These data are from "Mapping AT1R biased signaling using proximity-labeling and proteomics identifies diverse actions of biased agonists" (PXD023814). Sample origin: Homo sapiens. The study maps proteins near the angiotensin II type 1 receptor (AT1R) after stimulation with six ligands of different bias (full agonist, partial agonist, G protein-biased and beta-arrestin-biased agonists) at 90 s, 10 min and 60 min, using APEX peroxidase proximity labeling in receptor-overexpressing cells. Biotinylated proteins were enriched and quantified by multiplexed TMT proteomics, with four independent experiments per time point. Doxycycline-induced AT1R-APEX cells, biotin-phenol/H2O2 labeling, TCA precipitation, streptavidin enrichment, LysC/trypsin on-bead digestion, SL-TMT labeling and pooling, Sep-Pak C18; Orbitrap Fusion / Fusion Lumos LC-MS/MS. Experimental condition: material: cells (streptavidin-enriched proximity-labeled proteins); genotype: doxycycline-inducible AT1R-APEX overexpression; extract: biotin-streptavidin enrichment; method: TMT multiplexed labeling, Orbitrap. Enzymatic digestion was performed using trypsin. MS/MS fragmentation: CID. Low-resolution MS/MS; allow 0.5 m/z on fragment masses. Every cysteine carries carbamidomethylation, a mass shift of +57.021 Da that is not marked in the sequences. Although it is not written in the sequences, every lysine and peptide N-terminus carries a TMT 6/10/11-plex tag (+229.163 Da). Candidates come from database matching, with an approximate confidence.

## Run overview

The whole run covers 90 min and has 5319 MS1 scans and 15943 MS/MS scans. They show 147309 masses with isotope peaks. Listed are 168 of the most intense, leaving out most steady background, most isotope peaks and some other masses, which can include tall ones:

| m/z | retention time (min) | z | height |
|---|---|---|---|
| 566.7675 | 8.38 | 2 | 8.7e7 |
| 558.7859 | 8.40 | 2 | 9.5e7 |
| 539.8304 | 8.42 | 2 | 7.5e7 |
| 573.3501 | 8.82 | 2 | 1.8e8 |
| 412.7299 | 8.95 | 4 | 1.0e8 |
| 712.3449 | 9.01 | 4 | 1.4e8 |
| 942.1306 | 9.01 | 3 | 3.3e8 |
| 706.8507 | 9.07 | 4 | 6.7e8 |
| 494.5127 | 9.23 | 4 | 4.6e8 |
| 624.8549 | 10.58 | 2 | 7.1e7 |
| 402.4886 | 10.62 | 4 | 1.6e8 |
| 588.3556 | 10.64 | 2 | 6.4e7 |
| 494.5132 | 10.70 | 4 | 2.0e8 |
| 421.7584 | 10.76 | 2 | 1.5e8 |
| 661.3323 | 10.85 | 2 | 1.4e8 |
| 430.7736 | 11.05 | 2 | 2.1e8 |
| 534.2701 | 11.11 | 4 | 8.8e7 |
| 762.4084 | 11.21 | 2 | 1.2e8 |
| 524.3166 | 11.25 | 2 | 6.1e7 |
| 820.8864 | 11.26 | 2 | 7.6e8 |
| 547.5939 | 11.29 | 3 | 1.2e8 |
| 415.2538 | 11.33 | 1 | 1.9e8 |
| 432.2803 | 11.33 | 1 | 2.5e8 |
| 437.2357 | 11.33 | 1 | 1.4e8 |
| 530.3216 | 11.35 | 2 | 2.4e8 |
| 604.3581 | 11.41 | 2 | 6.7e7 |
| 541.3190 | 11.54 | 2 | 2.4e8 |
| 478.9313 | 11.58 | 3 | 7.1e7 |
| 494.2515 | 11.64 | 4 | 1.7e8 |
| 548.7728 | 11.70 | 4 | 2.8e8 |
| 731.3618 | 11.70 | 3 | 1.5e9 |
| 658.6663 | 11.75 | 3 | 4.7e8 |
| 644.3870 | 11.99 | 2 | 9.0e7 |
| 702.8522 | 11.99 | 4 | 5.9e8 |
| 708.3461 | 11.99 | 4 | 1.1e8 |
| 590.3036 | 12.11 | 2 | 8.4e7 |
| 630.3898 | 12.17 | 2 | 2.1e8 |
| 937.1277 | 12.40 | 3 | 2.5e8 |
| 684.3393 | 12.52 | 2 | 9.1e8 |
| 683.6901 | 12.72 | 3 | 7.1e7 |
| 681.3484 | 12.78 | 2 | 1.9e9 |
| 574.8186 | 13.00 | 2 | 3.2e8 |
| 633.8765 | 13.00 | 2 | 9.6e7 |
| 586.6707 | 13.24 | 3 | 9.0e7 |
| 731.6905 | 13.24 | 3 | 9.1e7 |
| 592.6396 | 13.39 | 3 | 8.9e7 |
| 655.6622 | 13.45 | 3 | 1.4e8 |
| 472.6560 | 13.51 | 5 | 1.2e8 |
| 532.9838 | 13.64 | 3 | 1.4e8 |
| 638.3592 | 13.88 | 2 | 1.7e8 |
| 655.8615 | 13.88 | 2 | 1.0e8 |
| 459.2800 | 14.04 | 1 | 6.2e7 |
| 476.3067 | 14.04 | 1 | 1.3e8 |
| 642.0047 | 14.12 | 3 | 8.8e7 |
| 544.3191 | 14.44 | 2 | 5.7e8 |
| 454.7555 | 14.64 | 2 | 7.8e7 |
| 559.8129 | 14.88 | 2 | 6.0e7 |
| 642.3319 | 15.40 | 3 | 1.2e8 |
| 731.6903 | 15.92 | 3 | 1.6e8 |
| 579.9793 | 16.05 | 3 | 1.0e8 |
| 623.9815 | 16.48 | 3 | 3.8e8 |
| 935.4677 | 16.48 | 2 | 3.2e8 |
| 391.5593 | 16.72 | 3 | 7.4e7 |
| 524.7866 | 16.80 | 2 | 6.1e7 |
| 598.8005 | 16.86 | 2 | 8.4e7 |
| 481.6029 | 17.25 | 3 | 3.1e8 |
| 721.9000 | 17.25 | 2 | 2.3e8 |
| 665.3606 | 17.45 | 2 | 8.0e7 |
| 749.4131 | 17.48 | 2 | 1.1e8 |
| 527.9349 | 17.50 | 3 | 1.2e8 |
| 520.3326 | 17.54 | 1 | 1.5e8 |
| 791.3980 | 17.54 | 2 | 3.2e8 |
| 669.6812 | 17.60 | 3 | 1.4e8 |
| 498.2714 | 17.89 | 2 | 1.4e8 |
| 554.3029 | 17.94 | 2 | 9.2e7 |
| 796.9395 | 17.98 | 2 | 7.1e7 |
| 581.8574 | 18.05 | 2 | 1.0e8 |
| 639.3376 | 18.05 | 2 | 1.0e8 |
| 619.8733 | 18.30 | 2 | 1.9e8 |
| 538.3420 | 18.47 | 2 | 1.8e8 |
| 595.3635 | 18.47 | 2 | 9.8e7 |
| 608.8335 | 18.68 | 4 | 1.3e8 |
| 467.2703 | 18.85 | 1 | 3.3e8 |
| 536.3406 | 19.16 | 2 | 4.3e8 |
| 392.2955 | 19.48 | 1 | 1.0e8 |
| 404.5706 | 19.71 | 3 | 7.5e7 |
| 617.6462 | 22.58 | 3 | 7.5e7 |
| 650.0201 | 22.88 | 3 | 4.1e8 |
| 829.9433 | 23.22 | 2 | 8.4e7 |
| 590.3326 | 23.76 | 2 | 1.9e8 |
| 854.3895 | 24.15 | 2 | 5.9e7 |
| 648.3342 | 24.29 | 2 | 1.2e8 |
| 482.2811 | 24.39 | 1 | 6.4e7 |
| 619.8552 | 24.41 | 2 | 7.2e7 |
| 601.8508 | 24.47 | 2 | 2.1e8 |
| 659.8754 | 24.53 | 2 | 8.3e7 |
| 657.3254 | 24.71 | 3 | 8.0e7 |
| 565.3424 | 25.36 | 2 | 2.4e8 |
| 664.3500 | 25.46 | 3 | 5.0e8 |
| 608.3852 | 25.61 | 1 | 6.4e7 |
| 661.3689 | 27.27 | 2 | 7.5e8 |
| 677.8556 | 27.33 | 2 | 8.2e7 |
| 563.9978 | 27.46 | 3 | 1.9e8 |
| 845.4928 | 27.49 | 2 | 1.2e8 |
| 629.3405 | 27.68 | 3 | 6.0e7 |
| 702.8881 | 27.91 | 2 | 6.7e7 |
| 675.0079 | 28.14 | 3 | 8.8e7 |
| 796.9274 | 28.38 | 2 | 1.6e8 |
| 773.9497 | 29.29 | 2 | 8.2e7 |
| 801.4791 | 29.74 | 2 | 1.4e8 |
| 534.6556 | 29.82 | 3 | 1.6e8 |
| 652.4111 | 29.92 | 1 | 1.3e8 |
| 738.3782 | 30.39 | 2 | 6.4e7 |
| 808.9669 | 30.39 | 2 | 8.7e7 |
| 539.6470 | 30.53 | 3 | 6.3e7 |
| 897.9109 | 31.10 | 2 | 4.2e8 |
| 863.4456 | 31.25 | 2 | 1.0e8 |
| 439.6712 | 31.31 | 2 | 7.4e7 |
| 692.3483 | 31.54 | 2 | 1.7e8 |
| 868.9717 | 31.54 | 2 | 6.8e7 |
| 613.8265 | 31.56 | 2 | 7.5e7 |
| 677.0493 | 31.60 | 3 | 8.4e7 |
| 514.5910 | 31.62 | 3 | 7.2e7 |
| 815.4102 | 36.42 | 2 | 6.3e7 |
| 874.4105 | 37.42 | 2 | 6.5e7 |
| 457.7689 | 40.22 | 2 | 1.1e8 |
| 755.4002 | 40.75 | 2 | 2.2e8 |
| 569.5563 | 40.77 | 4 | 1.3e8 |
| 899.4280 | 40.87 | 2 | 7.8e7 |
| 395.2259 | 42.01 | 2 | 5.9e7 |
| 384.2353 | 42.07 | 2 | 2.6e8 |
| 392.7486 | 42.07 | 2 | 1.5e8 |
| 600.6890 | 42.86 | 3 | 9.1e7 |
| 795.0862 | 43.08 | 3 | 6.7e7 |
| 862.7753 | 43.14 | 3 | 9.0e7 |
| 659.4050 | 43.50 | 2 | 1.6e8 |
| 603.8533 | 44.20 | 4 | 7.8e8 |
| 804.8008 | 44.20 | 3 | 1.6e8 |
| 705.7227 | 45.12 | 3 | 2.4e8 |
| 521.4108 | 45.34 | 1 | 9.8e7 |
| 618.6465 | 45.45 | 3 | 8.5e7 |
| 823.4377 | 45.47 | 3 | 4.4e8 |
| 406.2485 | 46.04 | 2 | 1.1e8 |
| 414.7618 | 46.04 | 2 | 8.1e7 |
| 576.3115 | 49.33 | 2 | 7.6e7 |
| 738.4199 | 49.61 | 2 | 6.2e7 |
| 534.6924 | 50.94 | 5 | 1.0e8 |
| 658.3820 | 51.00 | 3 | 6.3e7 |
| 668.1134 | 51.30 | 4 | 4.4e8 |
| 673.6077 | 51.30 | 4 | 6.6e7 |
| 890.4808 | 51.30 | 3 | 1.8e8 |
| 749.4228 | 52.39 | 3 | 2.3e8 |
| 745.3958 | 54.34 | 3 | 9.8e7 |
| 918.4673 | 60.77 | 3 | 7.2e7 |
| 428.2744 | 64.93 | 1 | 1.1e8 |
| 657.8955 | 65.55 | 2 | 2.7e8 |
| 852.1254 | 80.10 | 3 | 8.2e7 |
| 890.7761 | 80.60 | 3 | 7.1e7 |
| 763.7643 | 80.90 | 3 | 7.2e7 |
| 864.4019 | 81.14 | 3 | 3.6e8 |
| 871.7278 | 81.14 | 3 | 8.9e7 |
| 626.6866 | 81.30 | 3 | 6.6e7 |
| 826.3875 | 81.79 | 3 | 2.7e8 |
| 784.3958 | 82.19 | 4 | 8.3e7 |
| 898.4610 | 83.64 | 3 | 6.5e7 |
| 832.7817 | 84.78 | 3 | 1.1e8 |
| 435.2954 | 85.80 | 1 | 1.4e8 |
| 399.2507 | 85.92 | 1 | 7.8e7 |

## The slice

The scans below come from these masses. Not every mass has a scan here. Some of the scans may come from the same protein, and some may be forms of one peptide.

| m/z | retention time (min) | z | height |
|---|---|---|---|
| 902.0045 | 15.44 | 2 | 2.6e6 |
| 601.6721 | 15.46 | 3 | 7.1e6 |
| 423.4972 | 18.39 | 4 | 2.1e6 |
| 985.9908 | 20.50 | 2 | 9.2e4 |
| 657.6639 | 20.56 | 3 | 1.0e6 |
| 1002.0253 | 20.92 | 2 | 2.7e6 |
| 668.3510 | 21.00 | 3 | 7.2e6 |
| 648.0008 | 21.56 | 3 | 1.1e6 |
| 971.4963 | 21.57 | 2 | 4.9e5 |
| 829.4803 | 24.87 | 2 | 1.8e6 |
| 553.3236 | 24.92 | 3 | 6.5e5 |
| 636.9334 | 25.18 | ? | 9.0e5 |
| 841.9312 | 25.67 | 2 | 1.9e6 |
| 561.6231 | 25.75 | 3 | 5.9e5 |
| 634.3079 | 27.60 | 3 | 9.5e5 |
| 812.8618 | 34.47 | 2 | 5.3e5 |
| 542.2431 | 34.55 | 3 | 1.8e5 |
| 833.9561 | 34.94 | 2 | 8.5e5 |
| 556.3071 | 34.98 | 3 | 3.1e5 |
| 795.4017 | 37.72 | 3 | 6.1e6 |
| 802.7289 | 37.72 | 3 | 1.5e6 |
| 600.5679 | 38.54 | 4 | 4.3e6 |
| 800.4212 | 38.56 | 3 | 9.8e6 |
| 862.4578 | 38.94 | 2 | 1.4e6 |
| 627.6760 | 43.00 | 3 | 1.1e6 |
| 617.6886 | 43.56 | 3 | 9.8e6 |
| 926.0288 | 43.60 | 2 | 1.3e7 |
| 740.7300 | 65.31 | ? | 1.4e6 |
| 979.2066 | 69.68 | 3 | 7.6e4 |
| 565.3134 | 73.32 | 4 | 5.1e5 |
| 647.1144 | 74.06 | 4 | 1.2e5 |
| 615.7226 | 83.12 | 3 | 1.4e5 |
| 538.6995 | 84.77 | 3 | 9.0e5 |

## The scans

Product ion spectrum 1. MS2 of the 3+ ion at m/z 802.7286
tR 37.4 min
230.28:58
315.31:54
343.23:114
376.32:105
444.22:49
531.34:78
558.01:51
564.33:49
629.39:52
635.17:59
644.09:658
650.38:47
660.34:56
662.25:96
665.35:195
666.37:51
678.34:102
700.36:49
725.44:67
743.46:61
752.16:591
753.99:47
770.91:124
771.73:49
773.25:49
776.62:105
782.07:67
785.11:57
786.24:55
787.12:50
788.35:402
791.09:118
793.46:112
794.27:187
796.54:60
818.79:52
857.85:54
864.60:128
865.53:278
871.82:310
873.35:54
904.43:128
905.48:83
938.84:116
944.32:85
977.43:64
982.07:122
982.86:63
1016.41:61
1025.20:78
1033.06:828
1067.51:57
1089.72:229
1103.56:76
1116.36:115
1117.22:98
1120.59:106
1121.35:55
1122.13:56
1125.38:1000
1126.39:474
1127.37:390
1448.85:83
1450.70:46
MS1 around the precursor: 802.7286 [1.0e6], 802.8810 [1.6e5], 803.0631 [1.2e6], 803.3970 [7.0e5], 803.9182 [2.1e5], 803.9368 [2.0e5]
Assigned peaks: none
Best candidate: no confident match

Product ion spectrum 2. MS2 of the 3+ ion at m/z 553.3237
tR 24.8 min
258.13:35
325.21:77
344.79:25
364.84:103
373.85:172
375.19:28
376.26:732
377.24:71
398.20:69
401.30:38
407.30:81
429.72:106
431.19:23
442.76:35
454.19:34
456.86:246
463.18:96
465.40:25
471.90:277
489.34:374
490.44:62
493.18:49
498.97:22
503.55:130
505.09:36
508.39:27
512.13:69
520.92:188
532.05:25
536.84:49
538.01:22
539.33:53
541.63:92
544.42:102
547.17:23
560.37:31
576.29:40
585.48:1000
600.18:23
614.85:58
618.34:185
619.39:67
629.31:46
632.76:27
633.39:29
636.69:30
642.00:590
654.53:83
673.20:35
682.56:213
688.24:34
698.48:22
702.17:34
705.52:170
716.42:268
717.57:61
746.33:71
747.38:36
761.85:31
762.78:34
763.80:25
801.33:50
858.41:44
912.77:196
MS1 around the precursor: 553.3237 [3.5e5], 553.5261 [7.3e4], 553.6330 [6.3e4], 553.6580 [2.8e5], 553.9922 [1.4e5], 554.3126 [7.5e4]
Assigned peaks: 376.26 -> y1 +K | 489.34 -> y2 +L | 618.34 -> y3 +E | 746.33 -> y4 +Q | 373.85 -> y4++ | 471.90 -> y6++ +PV | 629.31 -> b4 | 716.42 -> b5 +S | 407.30 -> b6++ +P | 456.86 -> b7++ +V | 520.92 -> b8++ +Q | 585.48 -> b9++ +E | 642.00 -> b10++ +L | 377.24 -> y1 M+1 | 490.44 -> y2 M+1 | 619.39 -> y3 M+1 | 717.57 -> b5 M+1 | 747.38 -> y4 M+1
Best candidate: VGNESPVQELK
ID confidence: 99%
From: WD repeat-containing protein 44 (WDR44, Q5JSH3)

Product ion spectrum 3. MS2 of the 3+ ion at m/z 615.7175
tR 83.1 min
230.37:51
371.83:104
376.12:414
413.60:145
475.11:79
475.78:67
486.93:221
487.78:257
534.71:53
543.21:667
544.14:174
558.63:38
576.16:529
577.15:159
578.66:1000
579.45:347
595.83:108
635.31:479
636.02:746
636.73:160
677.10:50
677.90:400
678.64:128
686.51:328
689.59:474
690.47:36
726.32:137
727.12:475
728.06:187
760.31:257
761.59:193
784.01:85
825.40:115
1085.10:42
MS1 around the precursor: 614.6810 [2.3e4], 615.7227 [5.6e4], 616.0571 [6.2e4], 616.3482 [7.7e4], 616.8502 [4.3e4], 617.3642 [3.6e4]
Assigned peaks: 376.12 -> y1 +K | 475.11 -> y2 +V | 576.16 -> y3 +T | 689.59 -> y4 +L | 760.31 -> y5 +A | 636.02 -> y9++ | 825.40 -> b5 | 413.60 -> b5++ | 486.93 -> b6++ +F | 543.21 -> b7++ +I | 578.66 -> b8++ +A | 635.31 -> b9++ +L | 726.32 -> b11-H2O++ | 577.15 -> y3 M+1 | 690.47 -> y4 M+1
Best candidate: MTLLHFIALTVK
ID confidence: 99%
From: Formin-like protein 3 (FMNL3, Q8IVF7)

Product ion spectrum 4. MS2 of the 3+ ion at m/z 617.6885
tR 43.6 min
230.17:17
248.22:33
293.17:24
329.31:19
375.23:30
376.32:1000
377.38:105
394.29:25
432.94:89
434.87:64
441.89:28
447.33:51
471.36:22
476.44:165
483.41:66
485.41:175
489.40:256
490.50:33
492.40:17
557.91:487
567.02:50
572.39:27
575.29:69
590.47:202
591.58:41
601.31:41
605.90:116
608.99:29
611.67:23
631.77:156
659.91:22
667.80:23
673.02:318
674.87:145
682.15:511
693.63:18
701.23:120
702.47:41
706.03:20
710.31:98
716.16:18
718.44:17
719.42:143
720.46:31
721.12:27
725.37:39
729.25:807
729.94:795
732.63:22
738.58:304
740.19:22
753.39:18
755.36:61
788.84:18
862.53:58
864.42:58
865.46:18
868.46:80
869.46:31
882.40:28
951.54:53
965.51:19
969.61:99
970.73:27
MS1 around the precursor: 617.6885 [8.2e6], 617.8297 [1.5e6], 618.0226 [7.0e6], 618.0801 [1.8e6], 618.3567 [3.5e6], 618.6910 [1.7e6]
Assigned peaks: 376.32 -> y1 +K | 489.40 -> y2 +L | 590.47 -> y3 +T | 719.42 -> y4 +E | 441.89 -> y5++ +Y | 329.31 -> b1 +V | 755.36 -> b5 | 868.46 -> b6 +I | 434.87 -> b6++ | 969.61 -> b7 +T | 485.41 -> b7++ | 567.02 -> b8++ +Y | 631.77 -> b9++ +E | 682.15 -> b10++ +T | 738.58 -> b11++ +L | 471.36 -> y2-H2O | 572.39 -> y3-H2O | 951.54 -> b7-H2O | 476.44 -> b7-H2O++ | 557.91 -> b8-H2O++ | 673.02 -> b10-H2O++ | 377.38 -> y1 M+1 | 490.50 -> y2 M+1 | 591.58 -> y3 M+1 | 720.46 -> y4 M+1 | 869.46 -> b6 M+1 | 970.73 -> b7 M+1
Best candidate: VPAEEITYETLK
ID confidence: 99%
From: Protein EFR3 homolog B (EFR3B, Q9Y2G0)

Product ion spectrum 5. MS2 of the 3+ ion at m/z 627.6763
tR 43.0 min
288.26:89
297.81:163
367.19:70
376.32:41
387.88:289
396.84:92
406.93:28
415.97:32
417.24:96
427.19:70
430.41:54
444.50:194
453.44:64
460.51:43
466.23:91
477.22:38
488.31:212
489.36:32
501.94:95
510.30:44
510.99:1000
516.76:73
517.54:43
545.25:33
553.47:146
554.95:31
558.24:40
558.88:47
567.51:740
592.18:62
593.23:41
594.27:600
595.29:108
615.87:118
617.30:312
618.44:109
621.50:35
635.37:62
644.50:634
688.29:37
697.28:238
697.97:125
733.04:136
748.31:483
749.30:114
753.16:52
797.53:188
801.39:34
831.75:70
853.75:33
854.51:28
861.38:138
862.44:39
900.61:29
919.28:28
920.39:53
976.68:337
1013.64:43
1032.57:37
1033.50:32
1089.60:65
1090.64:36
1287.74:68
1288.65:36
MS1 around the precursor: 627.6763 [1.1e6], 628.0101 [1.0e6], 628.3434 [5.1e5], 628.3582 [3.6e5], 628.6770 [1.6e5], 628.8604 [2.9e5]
Assigned peaks: 288.26 -> y2 +LR | 417.24 -> y3 +E | 488.31 -> y4 +A | 617.30 -> y5 +E | 748.31 -> y6 +M | 861.38 -> y7 +L | 1089.60 -> y9 +LD | 545.25 -> y9++ | 1287.74 -> y11 +PT | 644.50 -> y11++ | 367.19 -> b1 +H | 466.23 -> b2 +V | 594.27 -> b3 +Q | 297.81 -> b3++ | 396.84 -> b5++ +PT | 510.99 -> b7++ +LD | 567.51 -> b8++ +L | 697.28 -> b10++ +ME | 733.04 -> b11++ +A | 797.53 -> b12++ +E | 387.88 -> b5-H2O++ | 501.94 -> b7-H2O++ | 558.24 -> b8-H2O++ | 688.29 -> b10-H2O++ | 489.36 -> y4 M+1 | 595.29 -> b3 M+1 | 618.44 -> y5 M+1 | 749.30 -> y6 M+1 | 862.44 -> y7 M+1 | 1090.64 -> y9 M+1 | 1288.65 -> y11 M+1
Best candidate: HVQPTLDLMEAELR
ID confidence: 99%
From: Chondroitin sulfate proteoglycan 4 (CSPG4, Q6UVK1)

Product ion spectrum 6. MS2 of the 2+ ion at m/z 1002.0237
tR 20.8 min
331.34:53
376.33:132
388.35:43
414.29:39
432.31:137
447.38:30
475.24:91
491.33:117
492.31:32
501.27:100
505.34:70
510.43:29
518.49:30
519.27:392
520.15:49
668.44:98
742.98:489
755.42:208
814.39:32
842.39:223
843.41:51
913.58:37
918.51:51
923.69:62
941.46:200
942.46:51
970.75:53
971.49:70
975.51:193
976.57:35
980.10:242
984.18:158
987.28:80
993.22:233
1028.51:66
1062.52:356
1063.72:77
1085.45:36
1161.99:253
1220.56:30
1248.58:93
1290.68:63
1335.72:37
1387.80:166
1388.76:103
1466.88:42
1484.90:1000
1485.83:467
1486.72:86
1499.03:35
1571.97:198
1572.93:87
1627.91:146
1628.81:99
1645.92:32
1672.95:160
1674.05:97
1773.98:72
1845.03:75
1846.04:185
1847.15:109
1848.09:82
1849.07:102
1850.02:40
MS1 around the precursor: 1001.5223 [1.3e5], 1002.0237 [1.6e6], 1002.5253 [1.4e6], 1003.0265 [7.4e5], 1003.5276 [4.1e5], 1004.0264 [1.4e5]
Assigned peaks: 376.33 -> y1 +K | 505.34 -> y2 +E | 668.44 -> y3 +Y | 755.42 -> y4 +S | 918.51 -> y5 +Y | 975.51 -> y6 +G | 1062.52 -> y7 +S | 1290.68 -> y9 +EV | 1387.80 -> y10 +P | 1484.90 -> y11 +P | 742.98 -> y11++ | 1571.97 -> y12 +S | 1672.95 -> y13 +T | 331.34 -> b1 +T | 432.31 -> b2 +T | 519.27 -> b3 +S | 842.39 -> b6 +PPE | 941.46 -> b7 +V | 1028.51 -> b8 +S | 1085.45 -> b9 +G | 1248.58 -> b10 +Y | 1335.72 -> b11 +S | 1627.91 -> b13 +YE | 1466.88 -> y11-H2O | 414.29 -> b2-H2O | 501.27 -> b3-H2O | 923.69 -> b7-H2O | 491.33 -> a3 | 814.39 -> a6 | 913.58 -> a7 | 993.22 -> precursor-H2O++ | 520.15 -> b3 M+1 | 843.41 -> b6 M+1 | 942.46 -> b7 M+1 | 976.57 -> y6 M+1 | 1063.72 -> y7 M+1 | 1388.76 -> y10 M+1 | 1485.83 -> y11 M+1 | 1572.93 -> y12 M+1 | 1628.81 -> b13 M+1 | 1674.05 -> y13 M+1
Best candidate: TTSPPEVSGYSYEK
ID confidence: 99%
From: Microtubule-associated protein 1B (MAP1B, P46821)

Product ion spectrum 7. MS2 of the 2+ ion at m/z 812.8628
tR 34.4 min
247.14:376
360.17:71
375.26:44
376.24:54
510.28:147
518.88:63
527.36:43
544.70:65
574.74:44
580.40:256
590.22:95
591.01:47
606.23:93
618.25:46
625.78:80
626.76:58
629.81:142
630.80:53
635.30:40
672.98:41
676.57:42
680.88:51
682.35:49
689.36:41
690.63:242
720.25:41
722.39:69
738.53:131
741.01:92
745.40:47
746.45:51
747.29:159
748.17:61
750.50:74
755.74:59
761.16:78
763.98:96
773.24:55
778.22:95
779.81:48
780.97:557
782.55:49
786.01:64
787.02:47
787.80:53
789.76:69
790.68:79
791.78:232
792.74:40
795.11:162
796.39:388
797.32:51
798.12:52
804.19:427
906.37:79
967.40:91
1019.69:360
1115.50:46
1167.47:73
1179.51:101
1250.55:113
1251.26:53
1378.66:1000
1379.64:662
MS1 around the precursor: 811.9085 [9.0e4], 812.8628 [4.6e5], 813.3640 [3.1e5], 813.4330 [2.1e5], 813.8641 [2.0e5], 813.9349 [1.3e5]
Assigned peaks: 247.14 -> y2 +PM | 375.26 -> y3 +Q | 606.23 -> y5 +CA | 618.25 -> b3 +DCL | 778.22 -> b4 +C | 906.37 -> b5 +Q | 1179.51 -> b7 +LC | 1250.55 -> b8 +A | 1378.66 -> b9 +Q | 590.22 -> a3 | 804.19 -> precursor-H2O++ | 1379.64 -> b9 M+1
Best candidate: DCLCQLCAQPM
ID confidence: 99%
From: Actin-binding LIM protein 1 (ABLIM1, O14639)

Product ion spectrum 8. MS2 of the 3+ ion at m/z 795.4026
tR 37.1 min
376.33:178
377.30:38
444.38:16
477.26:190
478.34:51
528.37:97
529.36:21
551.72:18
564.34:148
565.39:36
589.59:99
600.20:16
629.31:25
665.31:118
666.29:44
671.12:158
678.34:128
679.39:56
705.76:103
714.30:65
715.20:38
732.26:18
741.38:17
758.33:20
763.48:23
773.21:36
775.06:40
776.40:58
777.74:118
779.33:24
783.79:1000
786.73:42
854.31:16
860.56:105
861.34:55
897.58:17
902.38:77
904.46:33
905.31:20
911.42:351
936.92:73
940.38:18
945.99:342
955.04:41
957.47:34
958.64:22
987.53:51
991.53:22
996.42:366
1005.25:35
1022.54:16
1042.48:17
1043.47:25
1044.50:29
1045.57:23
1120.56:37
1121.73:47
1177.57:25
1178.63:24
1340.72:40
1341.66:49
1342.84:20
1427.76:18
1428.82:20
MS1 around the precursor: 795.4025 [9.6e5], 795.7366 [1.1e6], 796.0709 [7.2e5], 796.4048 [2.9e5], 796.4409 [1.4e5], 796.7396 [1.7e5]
Assigned peaks: 376.33 -> y1 +K | 477.26 -> y2 +T | 564.34 -> y3 +S | 665.31 -> y4 +T | 957.47 -> y6 +YE | 1044.50 -> y7 +S | 678.34 -> b4 | 904.46 -> b6 +PE | 991.53 -> b7 +S | 1120.56 -> b8 +E | 1177.57 -> b9 +G | 589.59 -> b9++ | 1340.72 -> b10 +Y | 671.12 -> b10++ | 714.30 -> b11++ +S | 860.56 -> b13++ +YE | 911.42 -> b14++ +T | 776.40 -> y5-H2O | 996.42 -> b16-H2O++ | 705.76 -> b11-H2O++ or b11-NH3++ | 377.30 -> y1 M+1 | 478.34 -> y2 M+1 | 565.39 -> y3 M+1 | 666.29 -> y4 M+1 | 679.39 -> b4 M+1 | 905.31 -> b6 M+1 | 958.64 -> y6 M+1 | 1045.57 -> y7 M+1 | 1178.63 -> b9 M+1
Best candidate: ITSFPESEGYSYETSTK
ID confidence: 99%
From: Microtubule-associated protein 1B (MAP1B, P46821)

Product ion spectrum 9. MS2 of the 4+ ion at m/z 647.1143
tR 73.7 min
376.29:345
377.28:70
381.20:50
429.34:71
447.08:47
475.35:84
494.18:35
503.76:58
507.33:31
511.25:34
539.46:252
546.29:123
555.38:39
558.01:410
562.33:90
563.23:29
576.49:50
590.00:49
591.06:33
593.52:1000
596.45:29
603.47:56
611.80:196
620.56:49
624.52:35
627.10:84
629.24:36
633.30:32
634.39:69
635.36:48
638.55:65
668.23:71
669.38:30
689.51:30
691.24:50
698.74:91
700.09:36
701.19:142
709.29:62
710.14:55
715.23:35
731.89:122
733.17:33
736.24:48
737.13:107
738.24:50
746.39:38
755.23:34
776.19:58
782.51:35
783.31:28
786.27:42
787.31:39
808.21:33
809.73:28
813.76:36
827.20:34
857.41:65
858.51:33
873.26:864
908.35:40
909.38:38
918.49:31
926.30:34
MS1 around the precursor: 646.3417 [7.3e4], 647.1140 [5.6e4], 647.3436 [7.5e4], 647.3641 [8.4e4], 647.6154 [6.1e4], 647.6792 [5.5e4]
Assigned peaks: 376.29 -> y1 +K | 475.35 -> y2 +V | 562.33 -> y3 +S | 701.19 -> y11++ | 857.41 -> b6 | 558.01 -> b8++ +QE | 377.28 -> y1 M+1 | 563.23 -> y3 M+1 | 858.51 -> b6 M+1
Best candidate: DQLEAAQEAVPPADIVFSVK
ID confidence: 99%
From: Chondroitin sulfate proteoglycan 4 (CSPG4, Q6UVK1)

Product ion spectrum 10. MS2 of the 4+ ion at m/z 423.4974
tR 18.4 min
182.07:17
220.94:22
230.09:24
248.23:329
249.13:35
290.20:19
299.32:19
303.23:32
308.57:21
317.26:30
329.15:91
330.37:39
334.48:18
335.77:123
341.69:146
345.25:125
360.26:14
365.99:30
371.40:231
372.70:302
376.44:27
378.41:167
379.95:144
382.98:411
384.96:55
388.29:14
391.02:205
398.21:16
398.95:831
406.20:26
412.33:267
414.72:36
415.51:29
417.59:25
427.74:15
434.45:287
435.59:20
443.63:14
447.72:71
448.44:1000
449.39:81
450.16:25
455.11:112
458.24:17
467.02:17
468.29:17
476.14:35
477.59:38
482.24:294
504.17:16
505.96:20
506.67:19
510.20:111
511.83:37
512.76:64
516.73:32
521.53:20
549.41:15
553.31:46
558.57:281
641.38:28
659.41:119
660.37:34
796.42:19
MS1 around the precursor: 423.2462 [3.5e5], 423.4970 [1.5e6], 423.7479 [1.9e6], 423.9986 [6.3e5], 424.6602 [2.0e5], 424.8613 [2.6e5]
Assigned peaks: 398.95 -> y6++ | 317.26 -> b1 +S | 379.95 -> b5++ | 448.44 -> b6++ +H
Best candidate: STLVQHQRIHSR
ID confidence: 30%
From: Zinc finger protein 792 (ZNF792, Q3KQV3), if the peptide is right

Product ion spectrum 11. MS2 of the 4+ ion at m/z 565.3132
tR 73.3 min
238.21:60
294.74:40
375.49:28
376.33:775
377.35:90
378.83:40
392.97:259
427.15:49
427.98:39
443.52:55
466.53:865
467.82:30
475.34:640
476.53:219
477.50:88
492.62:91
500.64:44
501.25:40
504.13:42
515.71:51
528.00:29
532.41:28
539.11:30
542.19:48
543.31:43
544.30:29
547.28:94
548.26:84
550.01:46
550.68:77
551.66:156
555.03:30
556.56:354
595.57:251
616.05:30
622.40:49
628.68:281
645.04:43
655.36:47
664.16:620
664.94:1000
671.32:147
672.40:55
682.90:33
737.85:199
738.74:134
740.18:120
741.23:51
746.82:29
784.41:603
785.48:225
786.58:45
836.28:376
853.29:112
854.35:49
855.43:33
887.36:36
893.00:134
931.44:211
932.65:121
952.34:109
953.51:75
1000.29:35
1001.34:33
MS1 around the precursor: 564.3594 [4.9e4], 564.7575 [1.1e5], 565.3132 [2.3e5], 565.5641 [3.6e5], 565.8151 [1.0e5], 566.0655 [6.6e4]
Assigned peaks: 376.33 -> y1 +K | 475.34 -> y2 +V | 551.66 -> y8++ | 616.05 -> y9++ +E | 664.16 -> y10++ +P | 737.85 -> y11++ +F | 671.32 -> b4 | 784.41 -> b5 +I | 392.97 -> b5++ | 931.44 -> b6 +F | 836.28 -> b13++ | 377.35 -> y1 M+1 | 476.53 -> y2 M+1 | 672.40 -> b4 M+1 | 785.48 -> b5 M+1
Best candidate: LVDNIFPEDPEDGLVK
ID confidence: 99%
From: Protein EFR3 homolog B (EFR3B, Q9Y2G0)

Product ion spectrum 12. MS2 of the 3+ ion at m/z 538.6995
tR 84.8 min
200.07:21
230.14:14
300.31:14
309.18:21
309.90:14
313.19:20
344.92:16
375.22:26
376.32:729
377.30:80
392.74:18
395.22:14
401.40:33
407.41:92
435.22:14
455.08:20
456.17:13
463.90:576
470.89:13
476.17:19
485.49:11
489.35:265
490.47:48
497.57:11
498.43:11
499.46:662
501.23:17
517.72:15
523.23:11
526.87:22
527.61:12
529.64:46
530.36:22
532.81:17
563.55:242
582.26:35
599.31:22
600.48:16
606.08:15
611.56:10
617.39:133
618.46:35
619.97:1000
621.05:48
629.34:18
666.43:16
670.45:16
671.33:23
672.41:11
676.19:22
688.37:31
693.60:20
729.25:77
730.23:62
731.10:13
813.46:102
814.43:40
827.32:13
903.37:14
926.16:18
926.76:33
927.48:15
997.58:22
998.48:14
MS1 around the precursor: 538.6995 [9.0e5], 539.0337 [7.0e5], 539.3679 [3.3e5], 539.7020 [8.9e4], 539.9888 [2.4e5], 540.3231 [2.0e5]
Assigned peaks: 376.32 -> y1 +K | 489.35 -> y2 +L | 617.39 -> y3 +Q | 309.18 -> y3++ | 688.37 -> y4 +A | 401.40 -> y5++ +L | 813.46 -> b5 | 407.41 -> b5++ | 926.76 -> b6 +L | 463.90 -> b6++ | 997.58 -> b7 +A | 499.46 -> b7++ | 563.55 -> b8++ +Q | 619.97 -> b9++ +L | 599.31 -> y3-H2O | 671.33 -> y4-NH3 | 377.30 -> y1 M+1 | 618.46 -> y3 M+1 | 672.41 -> y4-NH3 M+1 | 814.43 -> b5 M+1 | 998.48 -> b7 M+1
Best candidate: LLPLFLAQLK
ID confidence: 99%
From: Serine/threonine-protein phosphatase 2A 65 kDa regulatory subunit A alpha isoform (PPP2R1A, P30153) (or a close relative)

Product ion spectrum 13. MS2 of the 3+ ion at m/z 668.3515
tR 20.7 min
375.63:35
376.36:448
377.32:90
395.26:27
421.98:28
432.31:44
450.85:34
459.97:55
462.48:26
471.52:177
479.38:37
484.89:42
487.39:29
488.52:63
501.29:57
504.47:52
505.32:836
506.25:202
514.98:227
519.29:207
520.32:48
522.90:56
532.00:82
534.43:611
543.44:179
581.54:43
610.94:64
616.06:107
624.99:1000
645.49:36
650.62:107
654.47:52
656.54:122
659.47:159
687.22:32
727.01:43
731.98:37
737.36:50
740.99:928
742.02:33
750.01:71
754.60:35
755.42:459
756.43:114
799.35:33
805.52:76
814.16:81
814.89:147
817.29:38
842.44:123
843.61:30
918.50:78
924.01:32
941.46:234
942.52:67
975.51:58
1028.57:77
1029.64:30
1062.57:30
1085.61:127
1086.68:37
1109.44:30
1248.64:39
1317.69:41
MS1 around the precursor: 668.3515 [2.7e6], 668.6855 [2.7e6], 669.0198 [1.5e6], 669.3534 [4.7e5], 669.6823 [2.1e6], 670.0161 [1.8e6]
Same neutral mass as scan 6, in a different charge state and at about the same time. Shared peaks include scan 6's b9, b10, y1, y2, y4, y5, y6 and y7.
Assigned peaks: 376.36 -> y1 +K | 505.32 -> y2 +E | 755.42 -> y4 +SY | 918.50 -> y5 +Y | 975.51 -> y6 +G | 1062.57 -> y7 +S | 532.00 -> y7++ | 581.54 -> y8++ +V | 432.31 -> b2 +TT | 519.29 -> b3 +S | 842.44 -> b6 +PPE | 941.46 -> b7 +V | 471.52 -> b7++ | 1028.57 -> b8 +S | 514.98 -> b8++ | 1085.61 -> b9 +G | 543.44 -> b9++ | 1248.64 -> b10 +Y | 624.99 -> b10++ | 750.01 -> b12++ +SY | 814.16 -> b13++ +E | 487.39 -> y2-H2O | 737.36 -> y4-H2O | 501.29 -> b3-H2O | 534.43 -> b9-H2O++ | 616.06 -> b10-H2O++ | 1317.69 -> b11-H2O | 659.47 -> b11-H2O++ | 740.99 -> b12-H2O++ | 377.32 -> y1 M+1 | 506.25 -> y2 M+1 | 520.32 -> b3 M+1 | 756.43 -> y4 M+1 | 843.61 -> b6 M+1 | 942.52 -> b7 M+1 | 1029.64 -> b8 M+1 | 1086.68 -> b9 M+1
Best candidate: TTSPPEVSGYSYEK
ID confidence: 99%
From: Microtubule-associated protein 1B (MAP1B, P46821)

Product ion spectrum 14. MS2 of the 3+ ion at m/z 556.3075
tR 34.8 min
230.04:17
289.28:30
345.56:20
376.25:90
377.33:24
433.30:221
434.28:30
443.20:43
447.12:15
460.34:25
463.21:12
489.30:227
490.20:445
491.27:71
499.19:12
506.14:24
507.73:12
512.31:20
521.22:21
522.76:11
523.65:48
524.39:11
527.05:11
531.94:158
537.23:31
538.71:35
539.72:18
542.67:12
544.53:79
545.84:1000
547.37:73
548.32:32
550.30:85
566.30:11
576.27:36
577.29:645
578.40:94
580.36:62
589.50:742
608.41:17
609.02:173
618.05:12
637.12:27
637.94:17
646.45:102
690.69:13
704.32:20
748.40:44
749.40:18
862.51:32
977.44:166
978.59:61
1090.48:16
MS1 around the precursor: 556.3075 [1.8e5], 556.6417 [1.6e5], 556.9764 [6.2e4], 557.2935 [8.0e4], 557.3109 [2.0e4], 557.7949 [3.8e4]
Assigned peaks: 376.25 -> y1 +K | 433.30 -> y2 +G | 490.20 -> y3 +G | 577.29 -> y4 +S | 289.28 -> y4++ | 748.40 -> b4 | 862.51 -> b5 +N | 977.44 -> b6 +D | 489.30 -> b6++ | 545.84 -> b7++ +I | 589.50 -> b8++ +S | 646.45 -> b10++ +GG | 580.36 -> b8-H2O++ | 609.02 -> b9-H2O++ | 550.30 -> precursor-H2O+++ | 377.33 -> y1 M+1 | 434.28 -> y2 M+1 | 491.27 -> y3 M+1 | 578.40 -> y4 M+1 | 749.40 -> b4 M+1 | 978.59 -> b6 M+1
Best candidate: EEFINDISGGK
ID confidence: 99%
From: Activating signal cointegrator 1 complex subunit 1 (ASCC1, Q8N9N2)

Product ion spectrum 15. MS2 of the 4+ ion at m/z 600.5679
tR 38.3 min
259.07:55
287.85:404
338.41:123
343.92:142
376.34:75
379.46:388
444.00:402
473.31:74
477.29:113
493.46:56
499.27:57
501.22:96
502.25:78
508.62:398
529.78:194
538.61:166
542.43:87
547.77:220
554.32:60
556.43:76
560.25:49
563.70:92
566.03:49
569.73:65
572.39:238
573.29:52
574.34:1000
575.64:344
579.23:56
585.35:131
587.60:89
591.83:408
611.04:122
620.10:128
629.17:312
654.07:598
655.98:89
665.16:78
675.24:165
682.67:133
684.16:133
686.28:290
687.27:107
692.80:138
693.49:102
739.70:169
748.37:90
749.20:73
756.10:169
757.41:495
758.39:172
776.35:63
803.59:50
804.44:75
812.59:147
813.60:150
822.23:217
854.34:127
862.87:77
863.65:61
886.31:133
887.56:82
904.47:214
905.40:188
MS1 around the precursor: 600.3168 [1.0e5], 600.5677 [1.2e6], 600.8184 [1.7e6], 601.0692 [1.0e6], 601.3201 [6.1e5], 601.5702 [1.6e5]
Assigned peaks: 376.34 -> y1 +K | 477.29 -> y2 +T | 574.34 -> y3 +P | 287.85 -> y3++ | 675.24 -> y4 +T | 338.41 -> y4++ | 776.35 -> y5 +T | 692.80 -> y10++ | 822.23 -> y12++ +EE | 501.22 -> b3 +AAE | 686.28 -> b6 +AGG | 886.31 -> b8 +AE | 508.62 -> b9++ +E | 654.07 -> b11++ +QY | 756.10 -> b13++ +GF | 812.59 -> b14++ +L | 862.87 -> b15++ +T | 556.43 -> y3-H2O | 554.32 -> b4-H2O | 499.27 -> b9-H2O++ | 904.47 -> b16-H2O++ | 473.31 -> a3 | 572.39 -> b10++ or b4 | 629.17 -> b5 or y9++ | 757.41 -> b7 or y11++ | 687.27 -> b6 M+1
Best candidate: AAEAGGAEEQYGFLTTPTK
ID confidence: 99%
From: Microtubule-associated protein 1B (MAP1B, P46821)

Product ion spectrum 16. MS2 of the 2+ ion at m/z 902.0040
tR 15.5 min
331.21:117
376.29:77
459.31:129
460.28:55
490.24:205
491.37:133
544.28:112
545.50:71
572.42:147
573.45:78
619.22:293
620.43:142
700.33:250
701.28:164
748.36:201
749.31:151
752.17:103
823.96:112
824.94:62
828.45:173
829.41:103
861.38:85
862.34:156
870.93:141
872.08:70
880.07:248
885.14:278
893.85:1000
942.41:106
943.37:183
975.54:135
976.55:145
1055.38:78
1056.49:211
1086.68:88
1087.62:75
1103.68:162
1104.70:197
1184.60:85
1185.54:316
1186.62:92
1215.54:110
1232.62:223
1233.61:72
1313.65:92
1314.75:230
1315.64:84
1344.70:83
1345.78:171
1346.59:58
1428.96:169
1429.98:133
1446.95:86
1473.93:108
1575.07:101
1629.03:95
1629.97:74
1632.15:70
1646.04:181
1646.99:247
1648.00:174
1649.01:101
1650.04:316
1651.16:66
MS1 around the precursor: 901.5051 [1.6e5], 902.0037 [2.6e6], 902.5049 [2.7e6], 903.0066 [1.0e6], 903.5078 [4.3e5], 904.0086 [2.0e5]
Assigned peaks: 376.29 -> y1 +K | 490.24 -> y2 +N | 619.22 -> y3 +E | 748.36 -> y4 +E | 861.38 -> y5 +I | 975.54 -> y6 +N | 1103.68 -> y7 +Q | 1344.70 -> y9 +LQ | 331.21 -> b1 +T | 459.31 -> b2 +Q | 572.42 -> b3 +L | 700.33 -> b4 +Q | 828.45 -> b5 +Q | 942.41 -> b6 +N | 1055.38 -> b7 +I | 1184.60 -> b8 +E | 1313.65 -> b9 +E | 544.28 -> a3 | 893.85 -> precursor-NH3++ | 460.28 -> b2 M+1 | 829.41 -> b5 M+1
Best candidate: TQLQQNIEENK
ID confidence: 99%
From: Neurabin-1 (PPP1R9A, Q9ULJ8)

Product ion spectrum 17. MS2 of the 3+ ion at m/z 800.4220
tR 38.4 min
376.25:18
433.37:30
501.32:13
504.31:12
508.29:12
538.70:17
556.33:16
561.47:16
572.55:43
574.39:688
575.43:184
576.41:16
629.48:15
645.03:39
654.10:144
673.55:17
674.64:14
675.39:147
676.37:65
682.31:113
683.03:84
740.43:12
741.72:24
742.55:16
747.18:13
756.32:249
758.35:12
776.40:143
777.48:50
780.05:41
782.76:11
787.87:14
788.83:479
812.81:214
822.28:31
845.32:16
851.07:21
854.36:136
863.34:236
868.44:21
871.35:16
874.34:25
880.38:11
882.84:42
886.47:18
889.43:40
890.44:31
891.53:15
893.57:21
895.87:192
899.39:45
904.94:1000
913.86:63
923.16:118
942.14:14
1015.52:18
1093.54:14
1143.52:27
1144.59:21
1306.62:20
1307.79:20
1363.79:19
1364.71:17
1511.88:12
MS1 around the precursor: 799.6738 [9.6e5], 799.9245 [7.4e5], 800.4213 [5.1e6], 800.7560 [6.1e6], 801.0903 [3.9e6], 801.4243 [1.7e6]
The same neutral mass as scan 15, in a different charge state and at about the same time. Shared peaks include scan 15's b11++, b13++, b15++, y3, y4 and y5.
Assigned peaks: 574.39 -> y3 +PTK | 675.39 -> y4 +T | 776.40 -> y5 +T | 889.43 -> y6 +L | 1143.52 -> b10 | 1306.62 -> b11 +Y | 654.10 -> b11++ | 682.31 -> b12++ +G | 756.32 -> b13++ +F | 863.34 -> b15++ +LT | 868.44 -> b8-H2O | 904.94 -> b16-H2O++ | 812.81 -> b14++ or y12-H2O++ | 854.36 -> b15-H2O++ or b15-NH3++ | 575.43 -> y3 M+1 | 676.37 -> y4 M+1 | 777.48 -> y5 M+1 | 1144.59 -> b10 M+1 | 1307.79 -> b11 M+1
Best candidate: AAEAGGAEEQYGFLTTPTK
ID confidence: 99%
From: Microtubule-associated protein 1B (MAP1B, P46821)

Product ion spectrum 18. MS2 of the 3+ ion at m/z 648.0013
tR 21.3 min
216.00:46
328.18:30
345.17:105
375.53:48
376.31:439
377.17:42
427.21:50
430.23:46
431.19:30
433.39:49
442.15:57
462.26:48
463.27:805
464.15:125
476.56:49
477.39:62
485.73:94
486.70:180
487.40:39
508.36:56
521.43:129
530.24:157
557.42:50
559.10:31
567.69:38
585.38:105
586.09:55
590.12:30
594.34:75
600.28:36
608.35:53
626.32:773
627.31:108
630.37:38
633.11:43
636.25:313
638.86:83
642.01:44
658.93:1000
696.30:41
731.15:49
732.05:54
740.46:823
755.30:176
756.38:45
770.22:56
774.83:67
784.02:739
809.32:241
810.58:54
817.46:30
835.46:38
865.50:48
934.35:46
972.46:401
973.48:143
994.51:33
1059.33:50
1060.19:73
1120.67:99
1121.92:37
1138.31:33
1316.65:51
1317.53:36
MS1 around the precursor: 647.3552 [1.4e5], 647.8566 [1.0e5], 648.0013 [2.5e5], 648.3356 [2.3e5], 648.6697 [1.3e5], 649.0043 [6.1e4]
Assigned peaks: 376.31 -> y1 +K | 463.27 -> y2 +S | 626.32 -> y3 +Y | 755.30 -> y4 +E | 442.15 -> y5++ +Q | 485.73 -> y6++ +S | 696.30 -> b4 | 809.32 -> b5 +L | 972.46 -> b6 +Y | 486.70 -> b6++ | 1059.33 -> b7 +S | 530.24 -> b7++ | 594.34 -> b8++ +Q | 658.93 -> b9++ +E | 740.46 -> b10++ +Y | 784.02 -> b11++ +S | 608.35 -> y3-H2O | 865.50 -> y5-H2O | 521.43 -> b7-H2O++ | 585.38 -> b8-H2O++ | 377.17 -> y1 M+1 | 464.15 -> y2 M+1 | 627.31 -> y3 M+1 | 756.38 -> y4 M+1 | 973.48 -> b6 M+1
Best candidate: YESSLYSQEYSK
ID confidence: 99%
From: Microtubule-associated protein 1B (MAP1B, P46821)

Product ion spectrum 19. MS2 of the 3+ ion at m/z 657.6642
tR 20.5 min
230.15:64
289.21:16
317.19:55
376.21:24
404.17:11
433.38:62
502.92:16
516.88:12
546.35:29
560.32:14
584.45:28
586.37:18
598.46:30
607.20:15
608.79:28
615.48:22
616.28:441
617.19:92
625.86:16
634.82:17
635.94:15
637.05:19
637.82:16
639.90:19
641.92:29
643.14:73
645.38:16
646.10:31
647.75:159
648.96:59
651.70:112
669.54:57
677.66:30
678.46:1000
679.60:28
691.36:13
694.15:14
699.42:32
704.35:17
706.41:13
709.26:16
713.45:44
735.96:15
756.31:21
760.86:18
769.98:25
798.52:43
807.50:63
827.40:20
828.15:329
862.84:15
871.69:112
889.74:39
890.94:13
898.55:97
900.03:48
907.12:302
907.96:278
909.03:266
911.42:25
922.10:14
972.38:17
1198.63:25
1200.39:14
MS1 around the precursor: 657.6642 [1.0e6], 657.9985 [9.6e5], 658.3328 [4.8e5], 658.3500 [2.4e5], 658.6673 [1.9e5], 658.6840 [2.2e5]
Assigned peaks: 376.21 -> y1 +K | 433.38 -> y2 +G | 546.35 -> y3 +I | 647.75 -> y4 +T | 678.46 -> y10++ | 828.15 -> y13++ +PSD | 317.19 -> b1 +S | 616.28 -> b4 +PSD | 713.45 -> b11++ | 769.98 -> b12++ +I | 669.54 -> y10-H2O++ | 598.46 -> b4-H2O | 651.70 -> precursor-H2O+++ | 617.19 -> b4 M+1
Best candidate: SPSDSGYSYETIGK plus a sodium ion in place of a proton (+21.982 Da), site not determined
ID confidence: 90%
From: Microtubule-associated protein 1B (MAP1B, P46821)

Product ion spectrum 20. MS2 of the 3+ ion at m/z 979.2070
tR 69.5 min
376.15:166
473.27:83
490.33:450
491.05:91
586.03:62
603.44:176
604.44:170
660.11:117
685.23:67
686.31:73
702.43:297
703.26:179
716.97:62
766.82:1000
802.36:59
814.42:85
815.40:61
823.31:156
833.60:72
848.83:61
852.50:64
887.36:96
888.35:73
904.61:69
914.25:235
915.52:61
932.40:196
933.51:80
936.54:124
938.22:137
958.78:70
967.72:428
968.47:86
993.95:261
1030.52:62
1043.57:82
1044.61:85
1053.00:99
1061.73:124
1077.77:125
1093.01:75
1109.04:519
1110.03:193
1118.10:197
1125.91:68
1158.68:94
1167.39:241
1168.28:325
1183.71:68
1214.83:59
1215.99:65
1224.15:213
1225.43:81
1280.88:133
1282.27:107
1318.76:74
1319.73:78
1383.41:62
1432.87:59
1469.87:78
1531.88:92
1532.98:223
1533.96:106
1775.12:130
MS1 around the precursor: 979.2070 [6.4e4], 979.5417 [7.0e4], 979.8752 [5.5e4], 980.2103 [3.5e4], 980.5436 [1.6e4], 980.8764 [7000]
Assigned peaks: 376.15 -> y1 +K | 490.33 -> y2 +N | 603.44 -> y3 +L | 702.43 -> y4 +V | 932.40 -> y6 +TE | 1061.73 -> y7 +E | 1077.77 -> b8 | 1318.76 -> b10 +QL | 660.11 -> b10++ | 1432.87 -> b11 +N | 716.97 -> b11++ | 1531.88 -> b12 +V | 766.82 -> b12++ | 823.31 -> b13++ +L | 887.36 -> b14++ +E | 938.22 -> b15++ +T | 1053.00 -> b17++ +ET | 1167.39 -> b19++ +EV | 1280.88 -> b21++ +LN | 473.27 -> y2-NH3 | 915.52 -> y6-NH3 | 1043.57 -> y7-H2O | 1109.04 -> b18-H2O++ | 1214.83 -> b20-H2O++ | 933.51 -> y6 M+1
Best candidate: LTQTSSTEQLNVLETETEVLNK
ID confidence: 90%
From: WD repeat-containing protein 44 (WDR44, Q5JSH3)

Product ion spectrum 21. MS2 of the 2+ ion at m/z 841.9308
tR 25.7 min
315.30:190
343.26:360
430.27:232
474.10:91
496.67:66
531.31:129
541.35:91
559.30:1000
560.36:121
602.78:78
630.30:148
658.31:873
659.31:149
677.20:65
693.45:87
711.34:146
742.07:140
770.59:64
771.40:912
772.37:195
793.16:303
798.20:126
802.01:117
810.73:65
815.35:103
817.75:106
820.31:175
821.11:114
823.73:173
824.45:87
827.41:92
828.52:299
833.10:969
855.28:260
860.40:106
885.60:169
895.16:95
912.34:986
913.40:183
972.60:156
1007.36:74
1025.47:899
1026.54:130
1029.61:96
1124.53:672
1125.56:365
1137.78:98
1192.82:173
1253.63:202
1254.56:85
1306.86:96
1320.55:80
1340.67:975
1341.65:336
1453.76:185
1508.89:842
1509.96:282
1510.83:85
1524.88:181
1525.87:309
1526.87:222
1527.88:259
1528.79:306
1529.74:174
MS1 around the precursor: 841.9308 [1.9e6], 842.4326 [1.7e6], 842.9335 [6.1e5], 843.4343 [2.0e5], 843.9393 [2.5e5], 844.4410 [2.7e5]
Assigned peaks: 711.34 -> y6 | 798.20 -> y7 +S | 855.28 -> y8 +G | 912.34 -> y9 +G | 1025.47 -> y10 +L | 1124.53 -> y11 +V | 1253.63 -> y12 +E | 1340.67 -> y13 +S | 343.26 -> b1 +I | 430.27 -> b2 +S | 559.30 -> b3 +E | 658.31 -> b4 +V | 771.40 -> b5 +L | 828.52 -> b6 +G | 885.60 -> b7 +G | 972.60 -> b8 +S | 1029.61 -> b9 +G | 1508.89 -> b13 | 474.10 -> y4-NH3 | 1007.36 -> y10-H2O | 541.35 -> b3-H2O | 315.30 -> a1 | 531.31 -> a3 | 630.30 -> a4 | 833.10 -> precursor-H2O++ | 560.36 -> b3 M+1 | 659.31 -> b4 M+1 | 772.37 -> b5 M+1 | 913.40 -> y9 M+1 | 1026.54 -> y10 M+1 | 1125.56 -> y11 M+1 | 1254.56 -> y12 M+1 | 1341.65 -> y13 M+1 | 1509.96 -> b13 M+1
Best candidate: ISEVLGGSGYNSDR
ID confidence: 99%
From: Protein EFR3 homolog B (EFR3B, Q9Y2G0)

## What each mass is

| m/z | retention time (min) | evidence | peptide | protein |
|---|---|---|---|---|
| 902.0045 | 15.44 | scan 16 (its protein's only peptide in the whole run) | TQLQQNIEENK | PPP1R9A (rests on one peptide) |
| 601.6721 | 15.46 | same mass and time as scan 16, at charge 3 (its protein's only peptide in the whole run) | TQLQQNIEENK | PPP1R9A (rests on one peptide) |
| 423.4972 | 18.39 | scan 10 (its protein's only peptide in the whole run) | STLVQHQRIHSR (only a guess) | ZNF792, if the peptide is right (rests on one peptide) |
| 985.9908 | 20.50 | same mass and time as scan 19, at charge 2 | SPSDSGYSYETIGK and a sodium ion in place of a proton (+21.982 Da), position not fixed by the fragments | MAP1B |
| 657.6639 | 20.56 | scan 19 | SPSDSGYSYETIGK with a sodium ion in place of a proton (+21.982 Da) (unlocalised) | MAP1B |
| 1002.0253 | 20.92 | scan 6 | TTSPPEVSGYSYEK | MAP1B |
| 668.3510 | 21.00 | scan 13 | TTSPPEVSGYSYEK | MAP1B |
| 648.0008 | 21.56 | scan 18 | YESSLYSQEYSK | MAP1B |
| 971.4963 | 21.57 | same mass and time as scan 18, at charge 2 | YESSLYSQEYSK | MAP1B |
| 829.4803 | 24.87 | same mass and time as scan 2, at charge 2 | VGNESPVQELK | WDR44 |
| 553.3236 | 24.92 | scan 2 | VGNESPVQELK | WDR44 |
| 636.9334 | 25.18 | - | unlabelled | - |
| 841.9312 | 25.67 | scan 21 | ISEVLGGSGYNSDR | EFR3B |
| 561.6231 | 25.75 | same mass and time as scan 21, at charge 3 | ISEVLGGSGYNSDR | EFR3B |
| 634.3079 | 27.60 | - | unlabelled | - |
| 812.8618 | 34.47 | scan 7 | DCLCQLCAQPM | ABLIM1 |
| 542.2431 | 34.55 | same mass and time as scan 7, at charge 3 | DCLCQLCAQPM | ABLIM1 |
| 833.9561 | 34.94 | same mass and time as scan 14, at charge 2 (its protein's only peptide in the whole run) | EEFINDISGGK | ASCC1 (rests on one peptide) |
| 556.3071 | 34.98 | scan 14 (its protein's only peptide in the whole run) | EEFINDISGGK | ASCC1 (rests on one peptide) |
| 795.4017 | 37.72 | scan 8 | ITSFPESEGYSYETSTK | MAP1B |
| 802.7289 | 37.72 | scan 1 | unlabelled | - |
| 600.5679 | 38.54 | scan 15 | AAEAGGAEEQYGFLTTPTK | MAP1B |
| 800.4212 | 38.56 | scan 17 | AAEAGGAEEQYGFLTTPTK | MAP1B |
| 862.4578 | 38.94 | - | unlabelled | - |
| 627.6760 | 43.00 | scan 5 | HVQPTLDLMEAELR | CSPG4 |
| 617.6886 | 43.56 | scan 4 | VPAEEITYETLK | EFR3B |
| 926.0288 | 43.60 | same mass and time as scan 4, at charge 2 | VPAEEITYETLK | EFR3B |
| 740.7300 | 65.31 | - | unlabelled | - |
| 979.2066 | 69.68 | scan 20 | LTQTSSTEQLNVLETETEVLNK | WDR44 |
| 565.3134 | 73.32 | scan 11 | LVDNIFPEDPEDGLVK | EFR3B |
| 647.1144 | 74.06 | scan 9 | DQLEAAQEAVPPADIVFSVK | CSPG4 |
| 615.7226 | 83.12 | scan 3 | MTLLHFIALTVK | FMNL3 |
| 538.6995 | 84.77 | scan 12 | LLPLFLAQLK | PPP2R1A (or a close relative) |

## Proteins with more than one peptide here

- Scans 2 and 20: 2 peptides of WD repeat-containing protein 44 (WDR44, Q5JSH3). These scans cover residues 46-56 and 157-178 of its 913 residues.
- Scans 4, 11 and 21: 3 peptides of Protein EFR3 homolog B (EFR3B, Q9Y2G0). These scans cover residues 18-33, 660-673 and 716-727 of its 817 residues.
- Scans 5 and 9: 2 peptides of Chondroitin sulfate proteoglycan 4 (CSPG4, Q6UVK1). These scans cover residues 451-464 and 1260-1279 of its 2322 residues.
- Scans 6, 8, 13, 15, 17, 18 and 19: 5 peptides of Microtubule-associated protein 1B (MAP1B, P46821). These scans cover residues 1052-1070, 1165-1176, 1915-1928, 1963-1976 and 2014-2030 of its 2468 residues.